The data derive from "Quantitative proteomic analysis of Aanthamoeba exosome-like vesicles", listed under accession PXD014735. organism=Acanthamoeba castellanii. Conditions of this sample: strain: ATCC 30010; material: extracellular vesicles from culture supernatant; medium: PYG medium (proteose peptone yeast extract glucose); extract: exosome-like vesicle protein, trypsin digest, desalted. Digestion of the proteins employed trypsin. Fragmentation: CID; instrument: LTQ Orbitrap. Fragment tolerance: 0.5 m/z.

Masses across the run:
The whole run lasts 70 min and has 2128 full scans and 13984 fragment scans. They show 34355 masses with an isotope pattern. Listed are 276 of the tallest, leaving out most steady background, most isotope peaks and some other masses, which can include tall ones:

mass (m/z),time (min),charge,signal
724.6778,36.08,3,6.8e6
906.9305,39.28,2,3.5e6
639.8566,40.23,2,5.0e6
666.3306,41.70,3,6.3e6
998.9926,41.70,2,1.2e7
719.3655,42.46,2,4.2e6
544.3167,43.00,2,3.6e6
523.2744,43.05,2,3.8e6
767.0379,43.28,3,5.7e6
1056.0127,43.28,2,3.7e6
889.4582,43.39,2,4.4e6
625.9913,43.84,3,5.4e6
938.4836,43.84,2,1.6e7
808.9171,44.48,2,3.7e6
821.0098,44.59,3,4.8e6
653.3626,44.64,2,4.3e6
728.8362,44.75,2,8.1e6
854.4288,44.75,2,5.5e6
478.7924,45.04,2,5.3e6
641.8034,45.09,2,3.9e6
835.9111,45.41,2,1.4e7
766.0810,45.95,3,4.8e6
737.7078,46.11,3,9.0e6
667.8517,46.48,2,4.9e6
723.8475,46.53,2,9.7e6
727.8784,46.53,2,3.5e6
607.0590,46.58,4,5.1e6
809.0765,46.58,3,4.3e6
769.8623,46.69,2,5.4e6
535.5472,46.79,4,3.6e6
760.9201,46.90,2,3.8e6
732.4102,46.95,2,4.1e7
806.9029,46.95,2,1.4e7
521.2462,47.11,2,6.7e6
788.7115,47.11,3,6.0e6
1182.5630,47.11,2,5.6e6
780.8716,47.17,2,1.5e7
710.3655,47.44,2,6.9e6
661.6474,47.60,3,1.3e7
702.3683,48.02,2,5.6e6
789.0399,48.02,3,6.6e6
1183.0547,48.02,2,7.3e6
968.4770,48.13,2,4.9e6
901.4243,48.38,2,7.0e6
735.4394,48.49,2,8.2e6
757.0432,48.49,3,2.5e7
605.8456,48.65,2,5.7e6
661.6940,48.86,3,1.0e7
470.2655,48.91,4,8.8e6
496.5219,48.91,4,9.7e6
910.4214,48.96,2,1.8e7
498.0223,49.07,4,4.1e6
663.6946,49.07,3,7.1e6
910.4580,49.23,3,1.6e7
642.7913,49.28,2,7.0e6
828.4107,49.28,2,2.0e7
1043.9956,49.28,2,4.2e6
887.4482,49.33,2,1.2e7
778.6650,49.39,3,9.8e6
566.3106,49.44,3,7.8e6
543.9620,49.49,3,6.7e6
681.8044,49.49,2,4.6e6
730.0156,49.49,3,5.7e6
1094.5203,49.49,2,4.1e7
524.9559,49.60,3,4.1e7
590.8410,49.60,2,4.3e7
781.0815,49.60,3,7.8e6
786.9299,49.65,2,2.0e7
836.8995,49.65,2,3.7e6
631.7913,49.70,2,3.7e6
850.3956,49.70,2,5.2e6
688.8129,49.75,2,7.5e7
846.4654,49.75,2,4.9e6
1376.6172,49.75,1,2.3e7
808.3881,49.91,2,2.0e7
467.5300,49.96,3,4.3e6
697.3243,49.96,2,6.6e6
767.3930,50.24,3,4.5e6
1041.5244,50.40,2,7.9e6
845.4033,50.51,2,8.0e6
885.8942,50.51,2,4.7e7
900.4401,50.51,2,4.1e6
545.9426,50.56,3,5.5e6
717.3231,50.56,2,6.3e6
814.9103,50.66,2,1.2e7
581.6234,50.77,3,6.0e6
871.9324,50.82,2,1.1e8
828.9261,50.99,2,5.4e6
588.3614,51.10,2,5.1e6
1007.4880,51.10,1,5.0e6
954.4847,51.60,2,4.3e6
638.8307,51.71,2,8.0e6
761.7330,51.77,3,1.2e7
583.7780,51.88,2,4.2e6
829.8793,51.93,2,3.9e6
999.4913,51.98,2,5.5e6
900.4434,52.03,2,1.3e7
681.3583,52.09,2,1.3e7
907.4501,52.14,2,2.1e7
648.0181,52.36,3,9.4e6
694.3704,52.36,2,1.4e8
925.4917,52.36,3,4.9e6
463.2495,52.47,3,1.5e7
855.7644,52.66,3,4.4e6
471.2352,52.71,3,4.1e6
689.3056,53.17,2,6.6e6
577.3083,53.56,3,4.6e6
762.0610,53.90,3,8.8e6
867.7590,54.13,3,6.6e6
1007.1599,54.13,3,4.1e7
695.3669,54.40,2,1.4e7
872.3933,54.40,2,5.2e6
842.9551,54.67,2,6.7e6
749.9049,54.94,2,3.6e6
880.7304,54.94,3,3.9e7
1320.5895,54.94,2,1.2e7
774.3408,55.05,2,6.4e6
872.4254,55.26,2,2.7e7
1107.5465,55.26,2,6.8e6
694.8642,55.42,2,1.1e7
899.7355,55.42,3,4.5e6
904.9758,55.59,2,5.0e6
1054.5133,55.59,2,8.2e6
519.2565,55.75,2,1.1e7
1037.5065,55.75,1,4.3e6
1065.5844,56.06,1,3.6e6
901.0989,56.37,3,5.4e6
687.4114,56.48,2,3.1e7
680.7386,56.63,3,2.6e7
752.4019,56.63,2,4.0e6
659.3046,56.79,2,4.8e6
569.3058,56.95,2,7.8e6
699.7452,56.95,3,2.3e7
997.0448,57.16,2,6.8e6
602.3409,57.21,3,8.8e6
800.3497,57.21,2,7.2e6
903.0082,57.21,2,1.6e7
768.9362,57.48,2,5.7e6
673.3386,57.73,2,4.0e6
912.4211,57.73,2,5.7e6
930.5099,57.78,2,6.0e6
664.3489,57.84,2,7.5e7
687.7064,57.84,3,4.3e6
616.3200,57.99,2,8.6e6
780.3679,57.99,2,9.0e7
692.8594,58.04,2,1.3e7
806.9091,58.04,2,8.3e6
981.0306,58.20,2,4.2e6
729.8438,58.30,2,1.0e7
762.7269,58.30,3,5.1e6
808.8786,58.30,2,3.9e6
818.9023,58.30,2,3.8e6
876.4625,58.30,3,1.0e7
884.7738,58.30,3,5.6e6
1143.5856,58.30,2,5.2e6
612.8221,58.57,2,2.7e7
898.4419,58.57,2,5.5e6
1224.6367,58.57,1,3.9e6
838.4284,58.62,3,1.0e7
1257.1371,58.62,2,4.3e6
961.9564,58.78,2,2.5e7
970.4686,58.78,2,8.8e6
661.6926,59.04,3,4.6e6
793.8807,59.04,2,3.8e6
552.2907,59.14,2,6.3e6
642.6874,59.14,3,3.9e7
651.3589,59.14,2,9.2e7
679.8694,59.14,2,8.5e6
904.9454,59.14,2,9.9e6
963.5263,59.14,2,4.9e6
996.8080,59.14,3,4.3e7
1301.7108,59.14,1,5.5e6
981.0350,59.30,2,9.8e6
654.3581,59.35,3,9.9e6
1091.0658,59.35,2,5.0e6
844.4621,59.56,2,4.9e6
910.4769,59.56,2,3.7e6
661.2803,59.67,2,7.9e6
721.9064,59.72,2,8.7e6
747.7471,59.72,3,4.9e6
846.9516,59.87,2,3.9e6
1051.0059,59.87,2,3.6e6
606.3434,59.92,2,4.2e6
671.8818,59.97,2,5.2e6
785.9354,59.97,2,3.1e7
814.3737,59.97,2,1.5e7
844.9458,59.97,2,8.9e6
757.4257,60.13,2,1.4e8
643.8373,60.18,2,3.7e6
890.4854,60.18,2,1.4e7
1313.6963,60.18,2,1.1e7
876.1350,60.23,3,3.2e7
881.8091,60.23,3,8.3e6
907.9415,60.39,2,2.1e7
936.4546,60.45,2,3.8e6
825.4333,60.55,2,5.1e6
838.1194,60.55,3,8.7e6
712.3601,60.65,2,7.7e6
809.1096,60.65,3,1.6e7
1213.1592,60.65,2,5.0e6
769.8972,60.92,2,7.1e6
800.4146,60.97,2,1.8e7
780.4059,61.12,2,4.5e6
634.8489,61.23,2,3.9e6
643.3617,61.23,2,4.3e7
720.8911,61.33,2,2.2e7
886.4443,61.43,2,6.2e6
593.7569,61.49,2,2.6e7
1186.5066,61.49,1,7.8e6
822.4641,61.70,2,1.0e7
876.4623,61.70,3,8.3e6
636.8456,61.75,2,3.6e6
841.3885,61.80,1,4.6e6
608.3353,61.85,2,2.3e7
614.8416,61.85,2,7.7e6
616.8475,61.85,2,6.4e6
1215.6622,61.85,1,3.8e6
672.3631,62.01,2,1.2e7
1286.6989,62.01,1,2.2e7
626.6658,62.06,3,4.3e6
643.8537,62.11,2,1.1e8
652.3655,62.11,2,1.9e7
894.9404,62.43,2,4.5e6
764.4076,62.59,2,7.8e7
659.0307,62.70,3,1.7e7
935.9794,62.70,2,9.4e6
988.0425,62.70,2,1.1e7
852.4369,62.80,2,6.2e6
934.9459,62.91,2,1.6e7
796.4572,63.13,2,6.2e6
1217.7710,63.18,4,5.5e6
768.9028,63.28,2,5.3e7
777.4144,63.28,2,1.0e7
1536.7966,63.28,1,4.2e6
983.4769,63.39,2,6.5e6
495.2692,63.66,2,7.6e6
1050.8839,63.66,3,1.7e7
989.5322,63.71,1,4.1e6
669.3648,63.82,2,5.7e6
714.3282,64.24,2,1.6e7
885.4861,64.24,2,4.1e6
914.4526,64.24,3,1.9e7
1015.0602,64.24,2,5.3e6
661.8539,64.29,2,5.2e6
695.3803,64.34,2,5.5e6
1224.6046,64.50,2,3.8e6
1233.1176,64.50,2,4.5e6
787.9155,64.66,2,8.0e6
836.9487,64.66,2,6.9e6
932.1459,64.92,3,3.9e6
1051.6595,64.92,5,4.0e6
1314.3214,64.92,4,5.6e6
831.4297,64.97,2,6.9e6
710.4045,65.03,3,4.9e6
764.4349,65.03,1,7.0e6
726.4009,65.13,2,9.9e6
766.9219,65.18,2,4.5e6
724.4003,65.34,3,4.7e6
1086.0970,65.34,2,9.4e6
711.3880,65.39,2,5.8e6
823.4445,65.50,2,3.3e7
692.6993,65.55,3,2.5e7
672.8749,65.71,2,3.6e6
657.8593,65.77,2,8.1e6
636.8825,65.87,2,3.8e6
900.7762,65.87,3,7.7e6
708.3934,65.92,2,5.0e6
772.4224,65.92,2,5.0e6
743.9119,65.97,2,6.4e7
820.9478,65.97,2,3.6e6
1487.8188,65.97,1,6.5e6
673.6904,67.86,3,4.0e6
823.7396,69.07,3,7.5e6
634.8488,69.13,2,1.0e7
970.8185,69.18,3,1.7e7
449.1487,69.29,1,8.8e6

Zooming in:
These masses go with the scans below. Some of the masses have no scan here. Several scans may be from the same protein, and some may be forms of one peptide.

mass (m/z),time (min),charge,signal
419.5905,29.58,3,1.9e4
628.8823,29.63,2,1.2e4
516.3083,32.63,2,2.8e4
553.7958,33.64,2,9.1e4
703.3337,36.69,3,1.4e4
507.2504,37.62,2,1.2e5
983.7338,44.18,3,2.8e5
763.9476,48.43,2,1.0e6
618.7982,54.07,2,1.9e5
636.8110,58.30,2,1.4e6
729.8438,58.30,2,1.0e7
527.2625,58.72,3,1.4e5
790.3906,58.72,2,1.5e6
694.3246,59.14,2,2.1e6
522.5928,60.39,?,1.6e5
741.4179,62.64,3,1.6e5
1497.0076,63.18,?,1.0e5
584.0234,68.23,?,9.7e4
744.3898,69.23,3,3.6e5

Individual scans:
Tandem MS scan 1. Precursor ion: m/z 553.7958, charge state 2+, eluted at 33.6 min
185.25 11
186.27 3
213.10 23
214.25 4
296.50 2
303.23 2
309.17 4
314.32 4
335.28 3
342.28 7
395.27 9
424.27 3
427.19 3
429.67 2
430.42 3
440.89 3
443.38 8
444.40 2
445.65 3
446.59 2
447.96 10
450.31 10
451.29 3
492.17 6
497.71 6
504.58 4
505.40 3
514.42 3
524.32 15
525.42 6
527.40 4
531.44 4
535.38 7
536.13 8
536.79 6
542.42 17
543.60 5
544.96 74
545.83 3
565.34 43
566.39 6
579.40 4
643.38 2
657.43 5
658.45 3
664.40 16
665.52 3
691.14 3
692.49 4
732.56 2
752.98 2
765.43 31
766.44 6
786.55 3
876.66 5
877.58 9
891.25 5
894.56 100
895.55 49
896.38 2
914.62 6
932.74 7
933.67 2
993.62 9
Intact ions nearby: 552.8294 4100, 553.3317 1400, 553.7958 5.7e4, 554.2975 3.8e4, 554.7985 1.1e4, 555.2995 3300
Possible identities:
1) IVETVDFQR (prob. 0.99)
What each peak is: a2 at 185.25, b2 at 213.10, y2 at 303.23, a3 at 314.32, b3 at 342.28, b4 at 443.38, b4 M+1 at 444.40, y7(2+) at 447.96, y3 at 450.31, y3 M+1 at 451.29, a5 at 514.42, b5-H2O at 524.32, b5-H2O M+1 at 525.42, b5 at 542.42, b5 M+1 at 543.60, precursor-H2O(2+) at 544.96, y4 at 565.34, y4 M+1 at 566.39, b6 at 657.43, y5 at 664.40, y5 M+1 at 665.52, y6 at 765.43, y6 M+1 at 766.44, b7-H2O at 786.55, y7-NH3 at 877.58, y7 at 894.56, y7 M+1 at 895.55, b8-H2O at 914.62, y8 at 993.62

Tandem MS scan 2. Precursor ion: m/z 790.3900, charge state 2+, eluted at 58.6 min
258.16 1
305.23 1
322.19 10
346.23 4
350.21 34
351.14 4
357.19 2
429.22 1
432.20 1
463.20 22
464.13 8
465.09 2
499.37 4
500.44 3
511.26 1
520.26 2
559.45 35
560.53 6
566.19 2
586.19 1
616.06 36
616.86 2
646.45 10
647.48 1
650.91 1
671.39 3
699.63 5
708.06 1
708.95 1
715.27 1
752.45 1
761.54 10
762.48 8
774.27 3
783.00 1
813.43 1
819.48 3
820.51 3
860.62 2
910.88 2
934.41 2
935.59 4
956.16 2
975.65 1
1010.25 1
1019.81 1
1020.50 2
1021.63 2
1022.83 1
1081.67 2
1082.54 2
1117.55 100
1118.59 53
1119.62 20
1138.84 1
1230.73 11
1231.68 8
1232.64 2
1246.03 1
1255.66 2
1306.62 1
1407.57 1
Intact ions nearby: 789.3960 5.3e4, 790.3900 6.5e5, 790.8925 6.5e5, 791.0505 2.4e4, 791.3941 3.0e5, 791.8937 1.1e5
Possible identities:
1) YWLPC[+57.0215]VDFPQVR (prob. 0.99)
What each peak is: a2 at 322.19, b2 at 350.21, b2 M+1 at 351.14, b3 at 463.20, b3 M+1 at 464.13, y4 at 499.37, y9(2+) at 559.45, y10(2+) at 616.06, y5 at 646.45, y5 M+1 at 647.48, y6 at 761.54, b6 at 819.48, y7 at 860.62, b7 at 934.41, b8 at 1081.67, y9 at 1117.55, y9 M+1 at 1118.59, y10 at 1230.73, y10 M+1 at 1231.68

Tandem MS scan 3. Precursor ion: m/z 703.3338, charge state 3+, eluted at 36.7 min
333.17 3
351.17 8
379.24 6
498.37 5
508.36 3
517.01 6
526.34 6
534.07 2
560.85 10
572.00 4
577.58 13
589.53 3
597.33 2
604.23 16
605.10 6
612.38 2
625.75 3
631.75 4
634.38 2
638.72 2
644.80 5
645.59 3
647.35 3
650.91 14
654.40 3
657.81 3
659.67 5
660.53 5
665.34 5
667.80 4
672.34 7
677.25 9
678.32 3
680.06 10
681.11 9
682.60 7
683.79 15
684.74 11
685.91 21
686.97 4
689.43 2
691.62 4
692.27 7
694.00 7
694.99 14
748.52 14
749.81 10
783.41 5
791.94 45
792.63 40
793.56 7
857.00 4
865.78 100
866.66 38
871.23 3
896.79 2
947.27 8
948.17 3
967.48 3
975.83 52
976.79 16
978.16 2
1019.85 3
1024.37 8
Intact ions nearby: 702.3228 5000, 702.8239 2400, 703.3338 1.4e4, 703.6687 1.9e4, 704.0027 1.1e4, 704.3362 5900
Possible identities:
1) ASGYFSEC[+57.0215]SSYQRPIVTR (prob. 0.99)
What each peak is: b4 at 379.24, b5 at 526.34, y14(3+) at 577.58, y10(2+) at 604.23, y16(3+) at 650.91, y17(3+) at 680.06, y11(2+) at 683.79, y12(2+) at 748.52, y13(2+) at 791.94, y14(2+) at 865.78, y16(2+) at 975.83

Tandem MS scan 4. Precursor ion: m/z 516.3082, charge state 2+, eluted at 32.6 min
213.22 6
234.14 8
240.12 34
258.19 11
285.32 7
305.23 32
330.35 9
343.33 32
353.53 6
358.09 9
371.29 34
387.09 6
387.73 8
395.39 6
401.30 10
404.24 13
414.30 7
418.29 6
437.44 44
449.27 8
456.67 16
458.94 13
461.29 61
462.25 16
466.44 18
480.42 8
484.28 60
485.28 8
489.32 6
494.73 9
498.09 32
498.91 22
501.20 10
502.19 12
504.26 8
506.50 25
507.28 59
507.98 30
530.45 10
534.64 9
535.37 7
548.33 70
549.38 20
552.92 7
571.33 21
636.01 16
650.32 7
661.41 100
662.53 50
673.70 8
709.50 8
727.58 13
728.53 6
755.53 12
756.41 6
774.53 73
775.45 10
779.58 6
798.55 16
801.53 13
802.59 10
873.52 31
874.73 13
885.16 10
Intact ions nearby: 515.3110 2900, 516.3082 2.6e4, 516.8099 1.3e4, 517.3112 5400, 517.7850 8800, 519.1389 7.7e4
Possible identities:
1) ASVILSGVASK (prob. 0.99)
What each peak is: y2 at 234.14, b3-H2O at 240.12, b3 at 258.19, y3 at 305.23, b4 at 371.29, y8(2+) at 387.73, y4 at 404.24, y9(2+) at 437.44, y5 at 461.29, y5 M+1 at 462.25, b5 at 484.28, b5 M+1 at 485.28, precursor-H2O(2+) at 507.28, y6 at 548.33, y6 M+1 at 549.38, b6 at 571.33, y7 at 661.41, y7 M+1 at 662.53, b8-H2O at 709.50, b8 at 727.58, b8 M+1 at 728.53, y8 at 774.53, y8 M+1 at 775.45, b9 at 798.55, y9 at 873.52

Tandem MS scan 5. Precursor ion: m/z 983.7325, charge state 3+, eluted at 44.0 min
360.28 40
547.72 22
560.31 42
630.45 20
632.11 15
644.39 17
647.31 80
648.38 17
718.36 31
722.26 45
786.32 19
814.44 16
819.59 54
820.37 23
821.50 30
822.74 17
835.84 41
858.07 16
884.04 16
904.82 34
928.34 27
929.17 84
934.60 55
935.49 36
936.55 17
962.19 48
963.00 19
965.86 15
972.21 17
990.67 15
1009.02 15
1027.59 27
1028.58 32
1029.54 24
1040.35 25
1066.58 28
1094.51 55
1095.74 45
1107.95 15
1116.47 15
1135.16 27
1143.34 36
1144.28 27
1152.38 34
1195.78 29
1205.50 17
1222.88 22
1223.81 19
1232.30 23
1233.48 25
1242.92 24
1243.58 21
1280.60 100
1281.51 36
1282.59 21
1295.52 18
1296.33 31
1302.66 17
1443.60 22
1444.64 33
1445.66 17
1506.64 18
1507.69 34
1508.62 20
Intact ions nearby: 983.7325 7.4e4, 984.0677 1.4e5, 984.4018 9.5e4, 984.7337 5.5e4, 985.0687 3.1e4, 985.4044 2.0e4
Possible identities:
1) LDHTPC[+57.0215]FGVDC[+57.0215]GFYGEC[+57.0215]DTASAEAGGR (prob. 0.99)
What each peak is: y4 at 360.28, y6 at 560.31, y7 at 647.31, y7 M+1 at 648.38, y8 at 718.36, y14(2+) at 722.26, y9 at 819.59, b14(2+) at 835.84, y17(2+) at 904.82, b16(2+) or b8 at 928.34, y10 at 934.60, y10 M+1 at 935.49, y18(2+) at 962.19, b9 at 1027.59, y20(2+) at 1040.35, y11 at 1094.51, b19(2+) at 1116.47, b20(2+) at 1152.38, b21(2+) at 1195.78, y12-H2O at 1205.50, y13 at 1280.60, y13 M+1 at 1281.51, b23(2+) at 1295.52, b11 at 1302.66, y14 at 1443.60, b13 at 1506.64

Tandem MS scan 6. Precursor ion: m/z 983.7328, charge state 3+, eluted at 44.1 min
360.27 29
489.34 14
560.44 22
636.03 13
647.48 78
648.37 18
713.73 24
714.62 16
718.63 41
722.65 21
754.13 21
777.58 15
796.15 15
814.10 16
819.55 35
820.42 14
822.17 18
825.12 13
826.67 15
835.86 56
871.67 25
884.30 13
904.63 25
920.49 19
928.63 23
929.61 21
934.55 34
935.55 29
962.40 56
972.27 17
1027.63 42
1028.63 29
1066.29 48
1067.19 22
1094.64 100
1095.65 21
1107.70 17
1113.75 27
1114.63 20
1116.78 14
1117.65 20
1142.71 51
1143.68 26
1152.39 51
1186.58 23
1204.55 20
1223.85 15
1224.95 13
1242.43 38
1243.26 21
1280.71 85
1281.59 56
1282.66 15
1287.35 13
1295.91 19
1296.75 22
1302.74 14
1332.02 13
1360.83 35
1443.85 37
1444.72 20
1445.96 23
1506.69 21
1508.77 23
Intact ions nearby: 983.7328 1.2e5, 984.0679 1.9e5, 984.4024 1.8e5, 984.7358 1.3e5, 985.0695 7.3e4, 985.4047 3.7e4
The same precursor as scan 5 and at about the same time. Recurring here: that scan's y8, y9, y10, y11, y13, y14, y14(2+) and y17(2+).
Possible identities:
1) LDHTPC[+57.0215]FGVDC[+57.0215]GFYGEC[+57.0215]DTASAEAGGR (prob. 0.99)
What each peak is: y5 at 489.34, y6 at 560.44, y7 at 647.48, y7 M+1 at 648.37, y8 at 718.63, y14(2+) at 722.65, b13(2+) at 754.13, y15(2+) at 796.15, y9 at 819.55, y9 M+1 at 820.42, b14-H2O(2+) at 826.67, b7 at 871.67, y17(2+) at 904.63, b8 or b16(2+) at 928.63, y10 at 934.55, b9 at 1027.63, b9 M+1 at 1028.63, b18(2+) at 1066.29, y11 at 1094.64, y11 M+1 at 1095.65, b19-H2O(2+) at 1107.70, y21(2+) at 1113.75, b19(2+) at 1116.78, b10 at 1142.71, b10 M+1 at 1143.68, b20(2+) at 1152.39, y23(2+) at 1242.43, y13 at 1280.71, y13 M+1 at 1281.59, b23(2+) at 1295.91, b11 at 1302.74, y14 at 1443.85, y14 M+1 at 1444.72, b13 at 1506.69

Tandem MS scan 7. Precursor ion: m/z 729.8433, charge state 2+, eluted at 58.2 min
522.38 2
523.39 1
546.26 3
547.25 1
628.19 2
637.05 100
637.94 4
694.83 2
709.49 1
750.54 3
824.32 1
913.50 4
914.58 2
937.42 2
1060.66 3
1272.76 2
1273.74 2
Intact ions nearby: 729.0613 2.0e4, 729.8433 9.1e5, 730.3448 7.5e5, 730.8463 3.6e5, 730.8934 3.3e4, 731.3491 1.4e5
Possible identities:
1) ADPDFYDIFIDK (prob. 0.99)
What each peak is: y4 at 522.38, y4 M+1 at 523.39, b5 at 546.26, b5 M+1 at 547.25, y10(2+) at 637.05, b6 at 709.49, y6 at 750.54, b7 at 824.32, y7 at 913.50, y7 M+1 at 914.58, b8 at 937.42, y8 at 1060.66, y10 at 1272.76, y10 M+1 at 1273.74

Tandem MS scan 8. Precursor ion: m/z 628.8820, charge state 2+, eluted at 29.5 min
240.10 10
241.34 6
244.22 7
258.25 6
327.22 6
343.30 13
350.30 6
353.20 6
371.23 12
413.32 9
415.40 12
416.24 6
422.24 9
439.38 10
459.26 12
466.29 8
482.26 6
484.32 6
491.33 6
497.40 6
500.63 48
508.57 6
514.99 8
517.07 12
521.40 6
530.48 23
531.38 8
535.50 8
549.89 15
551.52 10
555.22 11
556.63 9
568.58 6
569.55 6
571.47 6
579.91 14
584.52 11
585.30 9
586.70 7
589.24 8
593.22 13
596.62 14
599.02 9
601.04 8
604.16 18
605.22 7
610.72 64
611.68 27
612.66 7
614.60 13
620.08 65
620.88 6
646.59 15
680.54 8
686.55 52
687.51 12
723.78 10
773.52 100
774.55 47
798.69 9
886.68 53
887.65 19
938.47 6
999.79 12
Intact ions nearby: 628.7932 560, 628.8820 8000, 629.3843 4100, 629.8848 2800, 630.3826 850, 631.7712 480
Compared with scan 4, the neutral mass is about 225.15 Da heavier. Recurring here: scan 4's b3, b4, b5, b6 and b9. Moved by the same mass: that scan's y2 to 459.26 (y4 here), y3 to 530.48 (y5 here), y5 to 686.55 (y7 here), y6 to 773.52 (y8 here), y7 to 886.68 (y9 here).
Possible identities:
1) ASVILSGVASKPK (prob. 0.99)
What each peak is: y2 at 244.22, b3 at 258.25, a4 at 343.30, b4-H2O at 353.20, b4 at 371.23, y4 at 459.26, b5-H2O at 466.29, b5 at 484.32, y10(2+) at 500.63, y5 at 530.48, y5 M+1 at 531.38, y11(2+) at 549.89, b6 at 571.47, precursor-H2O(2+) at 620.08, y7 at 686.55, y7 M+1 at 687.51, y8 at 773.52, y8 M+1 at 774.55, b9 at 798.69, y9 at 886.68, y9 M+1 at 887.65, y10 at 999.79

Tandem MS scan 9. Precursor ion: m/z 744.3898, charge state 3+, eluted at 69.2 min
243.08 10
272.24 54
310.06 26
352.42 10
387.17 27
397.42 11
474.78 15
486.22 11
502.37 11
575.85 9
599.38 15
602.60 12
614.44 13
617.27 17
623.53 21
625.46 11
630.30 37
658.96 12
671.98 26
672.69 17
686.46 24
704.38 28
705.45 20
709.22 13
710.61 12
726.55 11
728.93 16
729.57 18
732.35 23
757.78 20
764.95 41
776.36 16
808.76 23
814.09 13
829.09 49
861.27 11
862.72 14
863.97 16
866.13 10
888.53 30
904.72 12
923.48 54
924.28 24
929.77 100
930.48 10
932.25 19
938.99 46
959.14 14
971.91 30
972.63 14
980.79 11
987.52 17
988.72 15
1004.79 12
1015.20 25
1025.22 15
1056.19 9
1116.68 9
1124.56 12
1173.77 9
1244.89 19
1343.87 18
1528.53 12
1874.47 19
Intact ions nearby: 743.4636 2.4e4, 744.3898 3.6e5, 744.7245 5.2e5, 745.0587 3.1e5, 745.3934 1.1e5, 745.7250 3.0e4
Possible identities:
1) NAGIFVSEILAEVIASETDPR (prob. 0.90)
What each peak is: b3 at 243.08, y2 at 272.24, y3 at 387.17, b5-NH3 at 486.22, y5-H2O at 599.38, y5 at 617.27, b13(2+) at 672.69, y6 at 704.38, b14(2+) at 728.93, y8 at 888.53, b18(2+) at 923.48, y17-H2O(2+) at 929.77, b19-H2O(2+) at 971.91, b19(2+) at 980.79, y9 at 987.52, y10 at 1116.68, b13 at 1343.87

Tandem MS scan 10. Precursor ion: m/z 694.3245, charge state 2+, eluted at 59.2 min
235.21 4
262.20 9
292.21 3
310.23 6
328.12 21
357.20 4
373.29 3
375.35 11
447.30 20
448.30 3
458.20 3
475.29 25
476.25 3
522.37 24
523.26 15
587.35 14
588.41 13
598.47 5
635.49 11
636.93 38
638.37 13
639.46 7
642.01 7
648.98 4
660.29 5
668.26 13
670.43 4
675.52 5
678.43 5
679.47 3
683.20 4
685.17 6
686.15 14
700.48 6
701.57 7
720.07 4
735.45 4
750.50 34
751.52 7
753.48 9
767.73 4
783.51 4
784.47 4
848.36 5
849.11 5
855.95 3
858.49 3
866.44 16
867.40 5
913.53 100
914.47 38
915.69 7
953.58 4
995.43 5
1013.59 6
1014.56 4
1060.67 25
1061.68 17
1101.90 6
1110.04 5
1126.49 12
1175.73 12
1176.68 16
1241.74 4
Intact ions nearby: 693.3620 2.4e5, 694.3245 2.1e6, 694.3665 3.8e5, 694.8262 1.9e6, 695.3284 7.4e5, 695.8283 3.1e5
Relative to scan 7, the neutral mass is about 71.04 Da lighter. Shared peaks include that scan's y4, y6, y7, y8 and y10(2+). Shifted by that mass: scan 7's b5 to 475.29 (b4 here), b6 to 638.37 (b5 here), b7 to 753.48 (b6 here), b8 to 866.44 (b7 here).
Possible identities:
1) DPDFYDIFIDK (prob. 0.99)
What each peak is: y2 at 262.20, b3-H2O at 310.23, b3 at 328.12, y3 at 375.35, a4 at 447.30, b4 at 475.29, b4 M+1 at 476.25, y4 at 522.37, y5 at 635.49, y10(2+) at 636.93, b5 at 638.37, b5 M+1 at 639.46, b6-H2O at 735.45, y6 at 750.50, y6 M+1 at 751.52, b6 at 753.48, b7-H2O at 848.36, b7 at 866.44, b7 M+1 at 867.40, y7 at 913.53, y7 M+1 at 914.47, b8-H2O at 995.43, b8 at 1013.59, b8 M+1 at 1014.56, y8 at 1060.67, y8 M+1 at 1061.68, b9 at 1126.49, y9 at 1175.73, b10 at 1241.74

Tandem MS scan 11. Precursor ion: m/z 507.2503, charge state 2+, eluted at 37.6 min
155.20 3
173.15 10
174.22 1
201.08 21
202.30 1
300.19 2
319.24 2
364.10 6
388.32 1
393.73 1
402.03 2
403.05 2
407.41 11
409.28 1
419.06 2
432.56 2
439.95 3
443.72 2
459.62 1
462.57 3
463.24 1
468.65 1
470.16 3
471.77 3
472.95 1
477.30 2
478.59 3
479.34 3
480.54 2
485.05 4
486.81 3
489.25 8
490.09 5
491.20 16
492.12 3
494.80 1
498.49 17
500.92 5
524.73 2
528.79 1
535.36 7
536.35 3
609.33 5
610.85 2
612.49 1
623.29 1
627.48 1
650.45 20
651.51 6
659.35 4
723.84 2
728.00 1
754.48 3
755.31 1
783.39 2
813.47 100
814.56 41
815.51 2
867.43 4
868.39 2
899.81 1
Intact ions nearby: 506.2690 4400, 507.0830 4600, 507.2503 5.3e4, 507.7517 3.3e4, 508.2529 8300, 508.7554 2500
Possible identities:
1) AEYDFQIK (prob. 0.99)
What each peak is: a2 at 173.15, b2 at 201.08, b3 at 364.10, y6(2+) at 407.41, y7(2+) at 471.77, b4 at 479.34, precursor-H2O(2+) at 498.49, y4 at 535.36, y4 M+1 at 536.35, y5 at 650.45, y5 M+1 at 651.51, b6 at 754.48, b6 M+1 at 755.31, y6 at 813.47, y6 M+1 at 814.56, b7 at 867.43, b7 M+1 at 868.39

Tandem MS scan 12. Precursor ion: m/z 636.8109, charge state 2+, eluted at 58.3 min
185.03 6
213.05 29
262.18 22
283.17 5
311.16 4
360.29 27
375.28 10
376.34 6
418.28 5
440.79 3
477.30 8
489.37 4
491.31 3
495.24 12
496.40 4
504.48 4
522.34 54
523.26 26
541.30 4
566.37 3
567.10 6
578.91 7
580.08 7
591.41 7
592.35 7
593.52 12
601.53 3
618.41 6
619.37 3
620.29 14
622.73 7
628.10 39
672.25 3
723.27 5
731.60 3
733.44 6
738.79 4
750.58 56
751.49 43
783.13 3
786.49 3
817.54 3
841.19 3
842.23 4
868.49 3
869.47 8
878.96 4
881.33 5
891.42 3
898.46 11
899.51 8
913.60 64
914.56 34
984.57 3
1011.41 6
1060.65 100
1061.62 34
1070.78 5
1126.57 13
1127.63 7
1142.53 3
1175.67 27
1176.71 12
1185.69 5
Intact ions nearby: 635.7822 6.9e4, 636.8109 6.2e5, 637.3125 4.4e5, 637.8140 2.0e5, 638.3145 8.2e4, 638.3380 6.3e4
Compared with scan 10, this peptide measures about 115.03 Da lighter. The peaks in common include that scan's y2, y3, y4, y6, y7, y8 and y9. Moved by the same mass: scan 10's b3 to 213.05 (b2 here), b4 to 360.29 (b3 here), b8 to 898.46 (b7 here), b9 to 1011.41 (b8 here), b10 to 1126.57 (b9 here).
Possible identities:
1) PDFYDIFIDK (prob. 0.99)
What each peak is: a2 at 185.03, b2 at 213.05, y2 at 262.18, b3 at 360.29, y3 at 375.28, a4 at 495.24, y4-H2O at 504.48, y4 at 522.34, y5-NH3 at 618.41, b5-H2O at 620.29, precursor-H2O(2+) at 628.10, y6 at 750.58, b7 at 898.46, b7 M+1 at 899.51, y7 at 913.60, y7 M+1 at 914.56, b8 at 1011.41, y8 at 1060.65, y8 M+1 at 1061.62, b9 at 1126.57, b9 M+1 at 1127.63, y9 at 1175.67, y9 M+1 at 1176.71

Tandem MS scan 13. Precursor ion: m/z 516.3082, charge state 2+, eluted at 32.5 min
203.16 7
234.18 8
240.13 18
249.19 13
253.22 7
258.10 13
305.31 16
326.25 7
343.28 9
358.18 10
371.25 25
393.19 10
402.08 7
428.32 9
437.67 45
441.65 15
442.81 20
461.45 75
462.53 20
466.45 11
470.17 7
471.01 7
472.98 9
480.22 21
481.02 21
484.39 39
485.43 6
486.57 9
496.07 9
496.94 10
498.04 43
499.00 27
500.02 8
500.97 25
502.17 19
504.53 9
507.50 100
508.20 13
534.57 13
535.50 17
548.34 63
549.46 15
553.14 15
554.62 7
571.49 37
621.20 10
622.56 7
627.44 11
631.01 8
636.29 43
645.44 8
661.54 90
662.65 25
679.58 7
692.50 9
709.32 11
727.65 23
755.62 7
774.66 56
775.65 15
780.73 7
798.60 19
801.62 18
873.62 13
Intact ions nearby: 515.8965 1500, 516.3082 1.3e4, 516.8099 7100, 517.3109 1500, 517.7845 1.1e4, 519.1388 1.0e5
The same precursor as scan 4 and at about the same time. The peaks in common include scan 4's y2, y3, y5, y6, y7, y8, y9 and y9(2+).
Possible identities:
1) ASVILSGVASK (prob. 0.99)
What each peak is: y2 at 234.18, b3-H2O at 240.13, b3 at 258.10, y3 at 305.31, a4 at 343.28, b4 at 371.25, y9(2+) at 437.67, y5 at 461.45, y5 M+1 at 462.53, b5-H2O at 466.45, b5 at 484.39, b5 M+1 at 485.43, precursor-H2O(2+) at 507.50, y6 at 548.34, y6 M+1 at 549.46, b6 at 571.49, y7 at 661.54, y7 M+1 at 662.65, b8 at 727.65, y8 at 774.66, y8 M+1 at 775.65, b9-H2O at 780.73, b9 at 798.60, y9 at 873.62

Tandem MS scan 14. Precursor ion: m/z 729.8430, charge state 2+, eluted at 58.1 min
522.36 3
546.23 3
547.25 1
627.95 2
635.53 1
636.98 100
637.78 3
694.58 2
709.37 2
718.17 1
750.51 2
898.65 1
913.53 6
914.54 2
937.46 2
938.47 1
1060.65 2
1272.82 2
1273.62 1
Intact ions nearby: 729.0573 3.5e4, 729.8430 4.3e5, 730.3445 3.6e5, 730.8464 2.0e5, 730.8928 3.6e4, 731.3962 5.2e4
The same precursor as scan 7 and at about the same time. The peaks in common include that scan's b5, b6, b8, y4, y6, y7 and y10(2+).
Possible identities:
1) ADPDFYDIFIDK (prob. 0.99)
What each peak is: y4 at 522.36, b5 at 546.23, b5 M+1 at 547.25, y5 at 635.53, y10(2+) at 636.98, b6 at 709.37, y6 at 750.51, y7 at 913.53, y7 M+1 at 914.54, b8 at 937.46, b8 M+1 at 938.47

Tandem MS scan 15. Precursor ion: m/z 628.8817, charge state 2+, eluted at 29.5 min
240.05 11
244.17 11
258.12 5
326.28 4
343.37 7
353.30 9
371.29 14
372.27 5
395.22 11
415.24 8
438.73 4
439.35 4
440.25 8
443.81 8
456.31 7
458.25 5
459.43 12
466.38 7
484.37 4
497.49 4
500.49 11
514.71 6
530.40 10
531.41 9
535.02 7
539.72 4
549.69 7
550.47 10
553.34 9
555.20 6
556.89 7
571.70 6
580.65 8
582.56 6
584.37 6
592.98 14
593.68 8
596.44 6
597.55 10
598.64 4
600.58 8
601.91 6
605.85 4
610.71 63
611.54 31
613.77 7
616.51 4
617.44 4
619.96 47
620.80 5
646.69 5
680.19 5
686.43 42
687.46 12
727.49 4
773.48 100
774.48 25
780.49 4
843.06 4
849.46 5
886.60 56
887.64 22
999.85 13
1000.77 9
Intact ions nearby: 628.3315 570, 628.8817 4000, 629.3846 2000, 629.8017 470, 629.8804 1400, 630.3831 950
The same precursor as scan 8 and at about the same time. The peaks in common include scan 8's b5, y2, y4, y5, y7, y8, y9 and y10(2+).
Possible identities:
1) ASVILSGVASKPK (prob. 0.99)
What each peak is: b3-H2O at 240.05, y2 at 244.17, b3 at 258.12, a4 at 343.37, b4-H2O at 353.30, b4 at 371.29, y3 at 372.27, y9(2+) at 443.81, a5 at 456.31, y4 at 459.43, b5-H2O at 466.38, b5 at 484.37, y10(2+) at 500.49, y5 at 530.40, b6-H2O at 553.34, y12(2+) at 593.68, precursor-H2O(2+) at 619.96, y7 at 686.43, y7 M+1 at 687.46, b8 at 727.49, y8 at 773.48, y8 M+1 at 774.48, b9-H2O at 780.49, y9 at 886.60, y9 M+1 at 887.64

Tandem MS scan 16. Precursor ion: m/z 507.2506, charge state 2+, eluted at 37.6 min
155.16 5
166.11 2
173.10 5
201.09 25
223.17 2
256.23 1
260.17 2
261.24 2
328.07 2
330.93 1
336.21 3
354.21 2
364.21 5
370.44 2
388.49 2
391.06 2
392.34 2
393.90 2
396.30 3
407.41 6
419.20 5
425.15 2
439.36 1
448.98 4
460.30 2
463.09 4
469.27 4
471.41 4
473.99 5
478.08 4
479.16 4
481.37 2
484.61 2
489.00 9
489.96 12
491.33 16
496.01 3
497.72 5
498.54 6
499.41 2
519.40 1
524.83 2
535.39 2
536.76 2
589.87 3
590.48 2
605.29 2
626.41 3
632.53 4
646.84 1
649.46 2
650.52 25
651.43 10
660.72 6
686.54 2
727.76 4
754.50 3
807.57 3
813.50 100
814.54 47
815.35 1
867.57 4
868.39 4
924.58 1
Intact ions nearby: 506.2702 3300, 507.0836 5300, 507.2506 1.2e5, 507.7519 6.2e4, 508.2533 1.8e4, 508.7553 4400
The same precursor as scan 11 and at about the same time. Shared peaks include that scan's b3, b4, b6, b7, y4, y5, y6 and y6(2+).
Possible identities:
1) AEYDFQIK (prob. 0.99)
What each peak is: a2 at 173.10, b2 at 201.09, y2 at 260.17, a3 at 336.21, b3 at 364.21, y3 at 388.49, y6(2+) at 407.41, b4 at 479.16, y4 at 535.39, b5 at 626.41, y5-H2O at 632.53, y5 at 650.52, y5 M+1 at 651.43, b6 at 754.50, y6 at 813.50, y6 M+1 at 814.54, b7 at 867.57

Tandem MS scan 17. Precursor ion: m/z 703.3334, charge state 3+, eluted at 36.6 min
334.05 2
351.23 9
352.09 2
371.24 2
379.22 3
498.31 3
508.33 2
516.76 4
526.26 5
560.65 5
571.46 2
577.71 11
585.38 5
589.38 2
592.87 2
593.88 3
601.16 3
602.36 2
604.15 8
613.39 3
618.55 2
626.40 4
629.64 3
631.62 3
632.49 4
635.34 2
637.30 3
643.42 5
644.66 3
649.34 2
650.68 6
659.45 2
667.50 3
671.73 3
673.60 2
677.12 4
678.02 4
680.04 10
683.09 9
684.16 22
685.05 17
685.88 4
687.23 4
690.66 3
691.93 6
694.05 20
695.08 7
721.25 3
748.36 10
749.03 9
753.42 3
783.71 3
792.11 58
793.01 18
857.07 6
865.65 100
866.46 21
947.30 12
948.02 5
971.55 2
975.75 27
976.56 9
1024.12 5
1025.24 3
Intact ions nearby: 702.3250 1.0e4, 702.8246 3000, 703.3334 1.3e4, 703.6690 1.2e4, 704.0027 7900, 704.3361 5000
Same precursor as scan 3 and at about the same time. The peaks in common include scan 3's b5, y10(2+), y12(2+), y13(2+), y14(2+), y14(3+), y16(2+) and y17(3+).
Possible identities:
1) ASGYFSEC[+57.0215]SSYQRPIVTR (prob. 0.99)
What each peak is: a4 at 351.23, b4 at 379.22, b5 at 526.26, y14(3+) at 577.71, y5 at 585.38, y10(2+) at 604.15, b6 at 613.39, y17(3+) at 680.04, y11(2+) or b12(2+) at 684.16, y12(2+) at 748.36, y13(2+) at 792.11, y14(2+) at 865.65, y15(2+) at 947.30, y16(2+) at 975.75

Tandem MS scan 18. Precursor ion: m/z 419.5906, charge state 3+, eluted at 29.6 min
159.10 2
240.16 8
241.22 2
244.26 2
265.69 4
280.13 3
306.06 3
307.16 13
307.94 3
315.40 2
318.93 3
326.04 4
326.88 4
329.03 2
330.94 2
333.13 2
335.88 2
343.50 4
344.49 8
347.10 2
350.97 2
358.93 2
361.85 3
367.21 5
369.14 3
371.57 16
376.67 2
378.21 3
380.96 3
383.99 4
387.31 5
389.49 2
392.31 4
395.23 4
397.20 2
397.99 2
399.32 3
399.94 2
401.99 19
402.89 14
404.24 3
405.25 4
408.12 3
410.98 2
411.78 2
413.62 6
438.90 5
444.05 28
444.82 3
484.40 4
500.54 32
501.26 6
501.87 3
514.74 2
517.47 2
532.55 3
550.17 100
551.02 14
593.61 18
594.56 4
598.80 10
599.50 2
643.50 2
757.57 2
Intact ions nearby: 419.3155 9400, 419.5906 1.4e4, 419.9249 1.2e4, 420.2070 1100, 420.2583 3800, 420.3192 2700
The same neutral mass as scan 8, at another charge and at about the same time. The peaks in common include scan 8's b5, y2, y10(2+) and y11(2+).
Possible identities:
1) ASVILSGVASKPK (prob. 0.99)
What each peak is: b2 at 159.10, b3-H2O at 240.16, y2 at 244.26, y8(2+) at 387.31, y9(2+) at 444.05, b5 at 484.40, y10(2+) at 500.54, y11(2+) at 550.17, y12(2+) at 593.61

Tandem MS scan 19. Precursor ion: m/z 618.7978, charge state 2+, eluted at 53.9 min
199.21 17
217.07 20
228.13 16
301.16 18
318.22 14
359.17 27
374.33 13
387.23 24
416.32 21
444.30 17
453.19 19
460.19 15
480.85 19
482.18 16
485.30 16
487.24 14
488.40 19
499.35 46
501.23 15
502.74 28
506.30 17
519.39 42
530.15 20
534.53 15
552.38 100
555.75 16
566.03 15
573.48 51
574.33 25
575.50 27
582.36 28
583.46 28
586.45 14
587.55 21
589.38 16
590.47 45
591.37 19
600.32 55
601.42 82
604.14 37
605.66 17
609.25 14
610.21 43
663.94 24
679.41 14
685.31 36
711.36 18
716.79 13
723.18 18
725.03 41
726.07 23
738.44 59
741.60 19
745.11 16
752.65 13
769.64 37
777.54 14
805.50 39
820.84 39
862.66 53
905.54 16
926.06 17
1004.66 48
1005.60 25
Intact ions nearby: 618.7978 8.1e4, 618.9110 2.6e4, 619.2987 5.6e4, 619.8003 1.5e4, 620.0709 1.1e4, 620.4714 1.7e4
Possible identities:
1) NLAAEWGYVVD (prob. 0.98)
What each peak is: b2 at 228.13, b5 at 499.35, y5 at 552.38, precursor-H2O(2+) at 610.21, b6 at 685.31, y6 at 738.44, b8 at 905.54, b9 at 1004.66, b9 M+1 at 1005.60

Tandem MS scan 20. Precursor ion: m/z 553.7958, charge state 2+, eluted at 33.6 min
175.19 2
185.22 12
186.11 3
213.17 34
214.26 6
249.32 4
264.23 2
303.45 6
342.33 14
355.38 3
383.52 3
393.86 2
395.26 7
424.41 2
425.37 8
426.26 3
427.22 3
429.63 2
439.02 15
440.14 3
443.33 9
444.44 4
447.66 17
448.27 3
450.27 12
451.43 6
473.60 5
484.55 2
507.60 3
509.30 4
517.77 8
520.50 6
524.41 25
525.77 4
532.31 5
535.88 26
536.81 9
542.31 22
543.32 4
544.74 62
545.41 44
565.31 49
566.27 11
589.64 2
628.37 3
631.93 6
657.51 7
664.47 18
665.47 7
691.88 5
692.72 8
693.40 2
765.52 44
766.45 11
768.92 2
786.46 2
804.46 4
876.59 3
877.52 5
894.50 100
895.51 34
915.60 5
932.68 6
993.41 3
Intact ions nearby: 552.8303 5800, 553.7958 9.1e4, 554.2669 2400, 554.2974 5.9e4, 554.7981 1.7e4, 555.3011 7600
The same precursor as scan 1 and at about the same time. The peaks in common include that scan's b5, b6, y3, y4, y5, y6, y7 and y7(2+).
Possible identities:
1) IVETVDFQR (prob. 0.99)
What each peak is: y1 at 175.19, a2 at 185.22, b2 at 213.17, b3 at 342.33, b4-H2O at 425.37, y7-H2O(2+) at 439.02, b4 at 443.33, y7(2+) at 447.66, y3 at 450.27, b5-H2O at 524.41, b5 at 542.31, b5 M+1 at 543.32, precursor-H2O(2+) at 544.74, y4 at 565.31, y4 M+1 at 566.27, b6 at 657.51, y5 at 664.47, y5 M+1 at 665.47, y6 at 765.52, y6 M+1 at 766.45, b7-H2O at 786.46, b7 at 804.46, y7-H2O at 876.59, y7-NH3 at 877.52, y7 at 894.50, y7 M+1 at 895.51, b8-NH3 at 915.60, b8 at 932.68

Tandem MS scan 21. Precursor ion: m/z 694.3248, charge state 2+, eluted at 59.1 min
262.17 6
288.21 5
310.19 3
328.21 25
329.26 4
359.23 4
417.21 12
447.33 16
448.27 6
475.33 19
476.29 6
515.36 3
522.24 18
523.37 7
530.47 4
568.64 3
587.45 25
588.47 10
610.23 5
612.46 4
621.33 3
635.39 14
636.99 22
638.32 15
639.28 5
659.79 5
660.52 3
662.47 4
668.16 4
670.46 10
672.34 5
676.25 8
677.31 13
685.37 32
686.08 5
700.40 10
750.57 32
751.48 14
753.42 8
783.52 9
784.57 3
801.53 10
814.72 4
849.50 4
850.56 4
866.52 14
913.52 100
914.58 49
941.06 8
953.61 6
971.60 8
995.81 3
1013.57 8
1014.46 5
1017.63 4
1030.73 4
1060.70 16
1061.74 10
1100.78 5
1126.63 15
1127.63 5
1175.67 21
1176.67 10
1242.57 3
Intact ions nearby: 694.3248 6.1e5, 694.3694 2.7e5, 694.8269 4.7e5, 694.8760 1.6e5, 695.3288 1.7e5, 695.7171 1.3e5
The same precursor as scan 10 and at about the same time. The peaks in common include scan 10's b9, y2, y5, y6, y7, y8, y9 and y10(2+).
Possible identities:
1) DPDFYDIFIDK (prob. 0.99)
What each peak is: y2 at 262.17, b3-H2O at 310.19, b3 at 328.21, a4 at 447.33, b4 at 475.33, b4 M+1 at 476.29, y5 at 635.39, y10(2+) at 636.99, b5 at 638.32, b5 M+1 at 639.28, precursor-H2O(2+) at 685.37, y6 at 750.57, y6 M+1 at 751.48, b6 at 753.42, b7 at 866.52, y7 at 913.52, y7 M+1 at 914.58, b8 at 1013.57, b8 M+1 at 1014.46, y8 at 1060.70, y8 M+1 at 1061.74, b9 at 1126.63, b9 M+1 at 1127.63, y9 at 1175.67, y9 M+1 at 1176.67

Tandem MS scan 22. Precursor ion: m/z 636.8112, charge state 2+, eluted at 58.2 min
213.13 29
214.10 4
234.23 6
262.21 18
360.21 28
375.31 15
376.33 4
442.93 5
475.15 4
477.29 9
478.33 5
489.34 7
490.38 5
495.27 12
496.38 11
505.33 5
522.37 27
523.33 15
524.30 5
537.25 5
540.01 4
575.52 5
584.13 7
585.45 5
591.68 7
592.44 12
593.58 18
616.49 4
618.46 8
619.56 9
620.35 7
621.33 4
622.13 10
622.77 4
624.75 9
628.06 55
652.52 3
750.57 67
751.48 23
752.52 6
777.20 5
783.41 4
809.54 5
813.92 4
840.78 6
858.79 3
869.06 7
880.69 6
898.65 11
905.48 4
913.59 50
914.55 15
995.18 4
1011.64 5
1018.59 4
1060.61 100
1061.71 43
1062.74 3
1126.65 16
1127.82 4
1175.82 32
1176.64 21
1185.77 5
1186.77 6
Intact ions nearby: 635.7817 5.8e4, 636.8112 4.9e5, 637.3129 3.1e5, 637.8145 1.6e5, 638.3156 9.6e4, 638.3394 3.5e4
Same precursor as scan 12 and at about the same time. Shared peaks include scan 12's b9, y2, y3, y4, y6, y7, y8 and y9.
Possible identities:
1) PDFYDIFIDK (prob. 0.99)
What each peak is: b2 at 213.13, y2 at 262.21, b3 at 360.21, y3 at 375.31, y3 M+1 at 376.33, a4 at 495.27, y4 at 522.37, b4 at 523.33, b4 M+1 at 524.30, y5-NH3 at 618.46, precursor-H2O(2+) at 628.06, y6 at 750.57, y7 at 913.59, y7 M+1 at 914.55, b8 at 1011.64, y8 at 1060.61, y8 M+1 at 1061.71, b9 at 1126.65, b9 M+1 at 1127.82, y9 at 1175.82, y9 M+1 at 1176.64

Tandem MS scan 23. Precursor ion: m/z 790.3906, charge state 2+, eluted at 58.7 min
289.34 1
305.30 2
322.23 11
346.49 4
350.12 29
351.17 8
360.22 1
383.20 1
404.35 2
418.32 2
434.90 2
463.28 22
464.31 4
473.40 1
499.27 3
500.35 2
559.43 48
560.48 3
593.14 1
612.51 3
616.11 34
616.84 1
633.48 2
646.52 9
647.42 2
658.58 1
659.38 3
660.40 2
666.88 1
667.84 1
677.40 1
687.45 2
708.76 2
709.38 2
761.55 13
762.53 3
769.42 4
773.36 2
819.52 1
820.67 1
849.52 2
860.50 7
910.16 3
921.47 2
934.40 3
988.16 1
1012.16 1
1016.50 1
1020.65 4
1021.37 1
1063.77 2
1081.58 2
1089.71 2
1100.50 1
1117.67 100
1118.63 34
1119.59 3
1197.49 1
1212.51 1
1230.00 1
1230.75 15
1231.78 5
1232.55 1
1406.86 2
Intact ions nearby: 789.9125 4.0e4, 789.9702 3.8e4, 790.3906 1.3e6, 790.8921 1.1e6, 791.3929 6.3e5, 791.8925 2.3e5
The same precursor as scan 2 and at about the same time. Shared peaks include that scan's y4, y5, y6, y7, y9, y9(2+), y10 and y10(2+).
Possible identities:
1) YWLPC[+57.0215]VDFPQVR (prob. 0.99)
What each peak is: a2 at 322.23, b2 at 350.12, b2 M+1 at 351.17, b3 at 463.28, b3 M+1 at 464.31, y4 at 499.27, y9(2+) at 559.43, y10(2+) at 616.11, y5 at 646.52, y5 M+1 at 647.42, y6 at 761.55, y6 M+1 at 762.53, y7 at 860.50, b7 at 934.40, y8 at 1020.65, b8 at 1081.58, y9 at 1117.67, y9 M+1 at 1118.63, y10 at 1230.75, y10 M+1 at 1231.78

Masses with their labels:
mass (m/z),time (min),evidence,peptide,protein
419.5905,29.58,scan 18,ASVILSGVASKPK,Peptidase family m1 domain containing protein (L8GQB4)
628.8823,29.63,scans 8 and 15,ASVILSGVASKPK,Peptidase family m1 domain containing protein (L8GQB4)
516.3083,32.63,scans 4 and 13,ASVILSGVASK,Peptidase family m1 domain containing protein (L8GQB4)
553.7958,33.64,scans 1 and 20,IVETVDFQR,Peptidase family m1 domain containing protein (L8GQB4)
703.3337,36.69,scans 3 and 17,ASGYFSEC[+57.0215]SSYQRPIVTR,Peptidase family m1 domain containing protein (L8GQB4)
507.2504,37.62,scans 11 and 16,AEYDFQIK,Peptidase family m1 domain containing protein (L8GQB4)
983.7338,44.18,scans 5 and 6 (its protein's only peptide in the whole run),LDHTPC[+57.0215]FGVDC[+57.0215]GFYGEC[+57.0215]DTASAEAGGR,EGFlike domain containing protein (L8GUX1) (rests on one peptide)
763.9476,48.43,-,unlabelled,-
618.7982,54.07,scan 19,NLAAEWGYVVD,Peptidase family m1 domain containing protein (L8GQB4)
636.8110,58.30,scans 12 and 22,PDFYDIFIDK,Inosineuridine preferring nucleoside hydrolase family protein (L8GG65)
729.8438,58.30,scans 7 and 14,ADPDFYDIFIDK,Inosineuridine preferring nucleoside hydrolase family protein (L8GG65)
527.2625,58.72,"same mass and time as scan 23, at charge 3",YWLPC[+57.0215]VDFPQVR,Peptidase family m1 domain containing protein (L8GQB4)
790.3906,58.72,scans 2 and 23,YWLPC[+57.0215]VDFPQVR,Peptidase family m1 domain containing protein (L8GQB4)
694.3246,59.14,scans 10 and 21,DPDFYDIFIDK,Inosineuridine preferring nucleoside hydrolase family protein (L8GG65)
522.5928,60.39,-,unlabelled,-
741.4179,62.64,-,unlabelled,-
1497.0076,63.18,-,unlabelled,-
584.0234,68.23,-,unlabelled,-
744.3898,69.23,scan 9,NAGIFVSEILAEVIASETDPR,Peptidase family m1 domain containing protein (L8GQB4)

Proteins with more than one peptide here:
- Scans 1, 2, 3, 4, 8, 9, 11, 13, 15, 16, 17, 18, 19, 20 and 23: 8 peptides of Peptidase family m1 domain containing protein (ACA1_217330, L8GQB4). These scans cover residues 46-53, 160-171, 306-316, 372-389, 429-437, 523-535 and 593-613 of its 1226 residues.
- Scans 7, 10, 12, 14, 21 and 22: 3 peptides of Inosineuridine preferring nucleoside hydrolase family protein (ACA1_101060, L8GG65). These scans cover residues 322-333 of its 340 residues.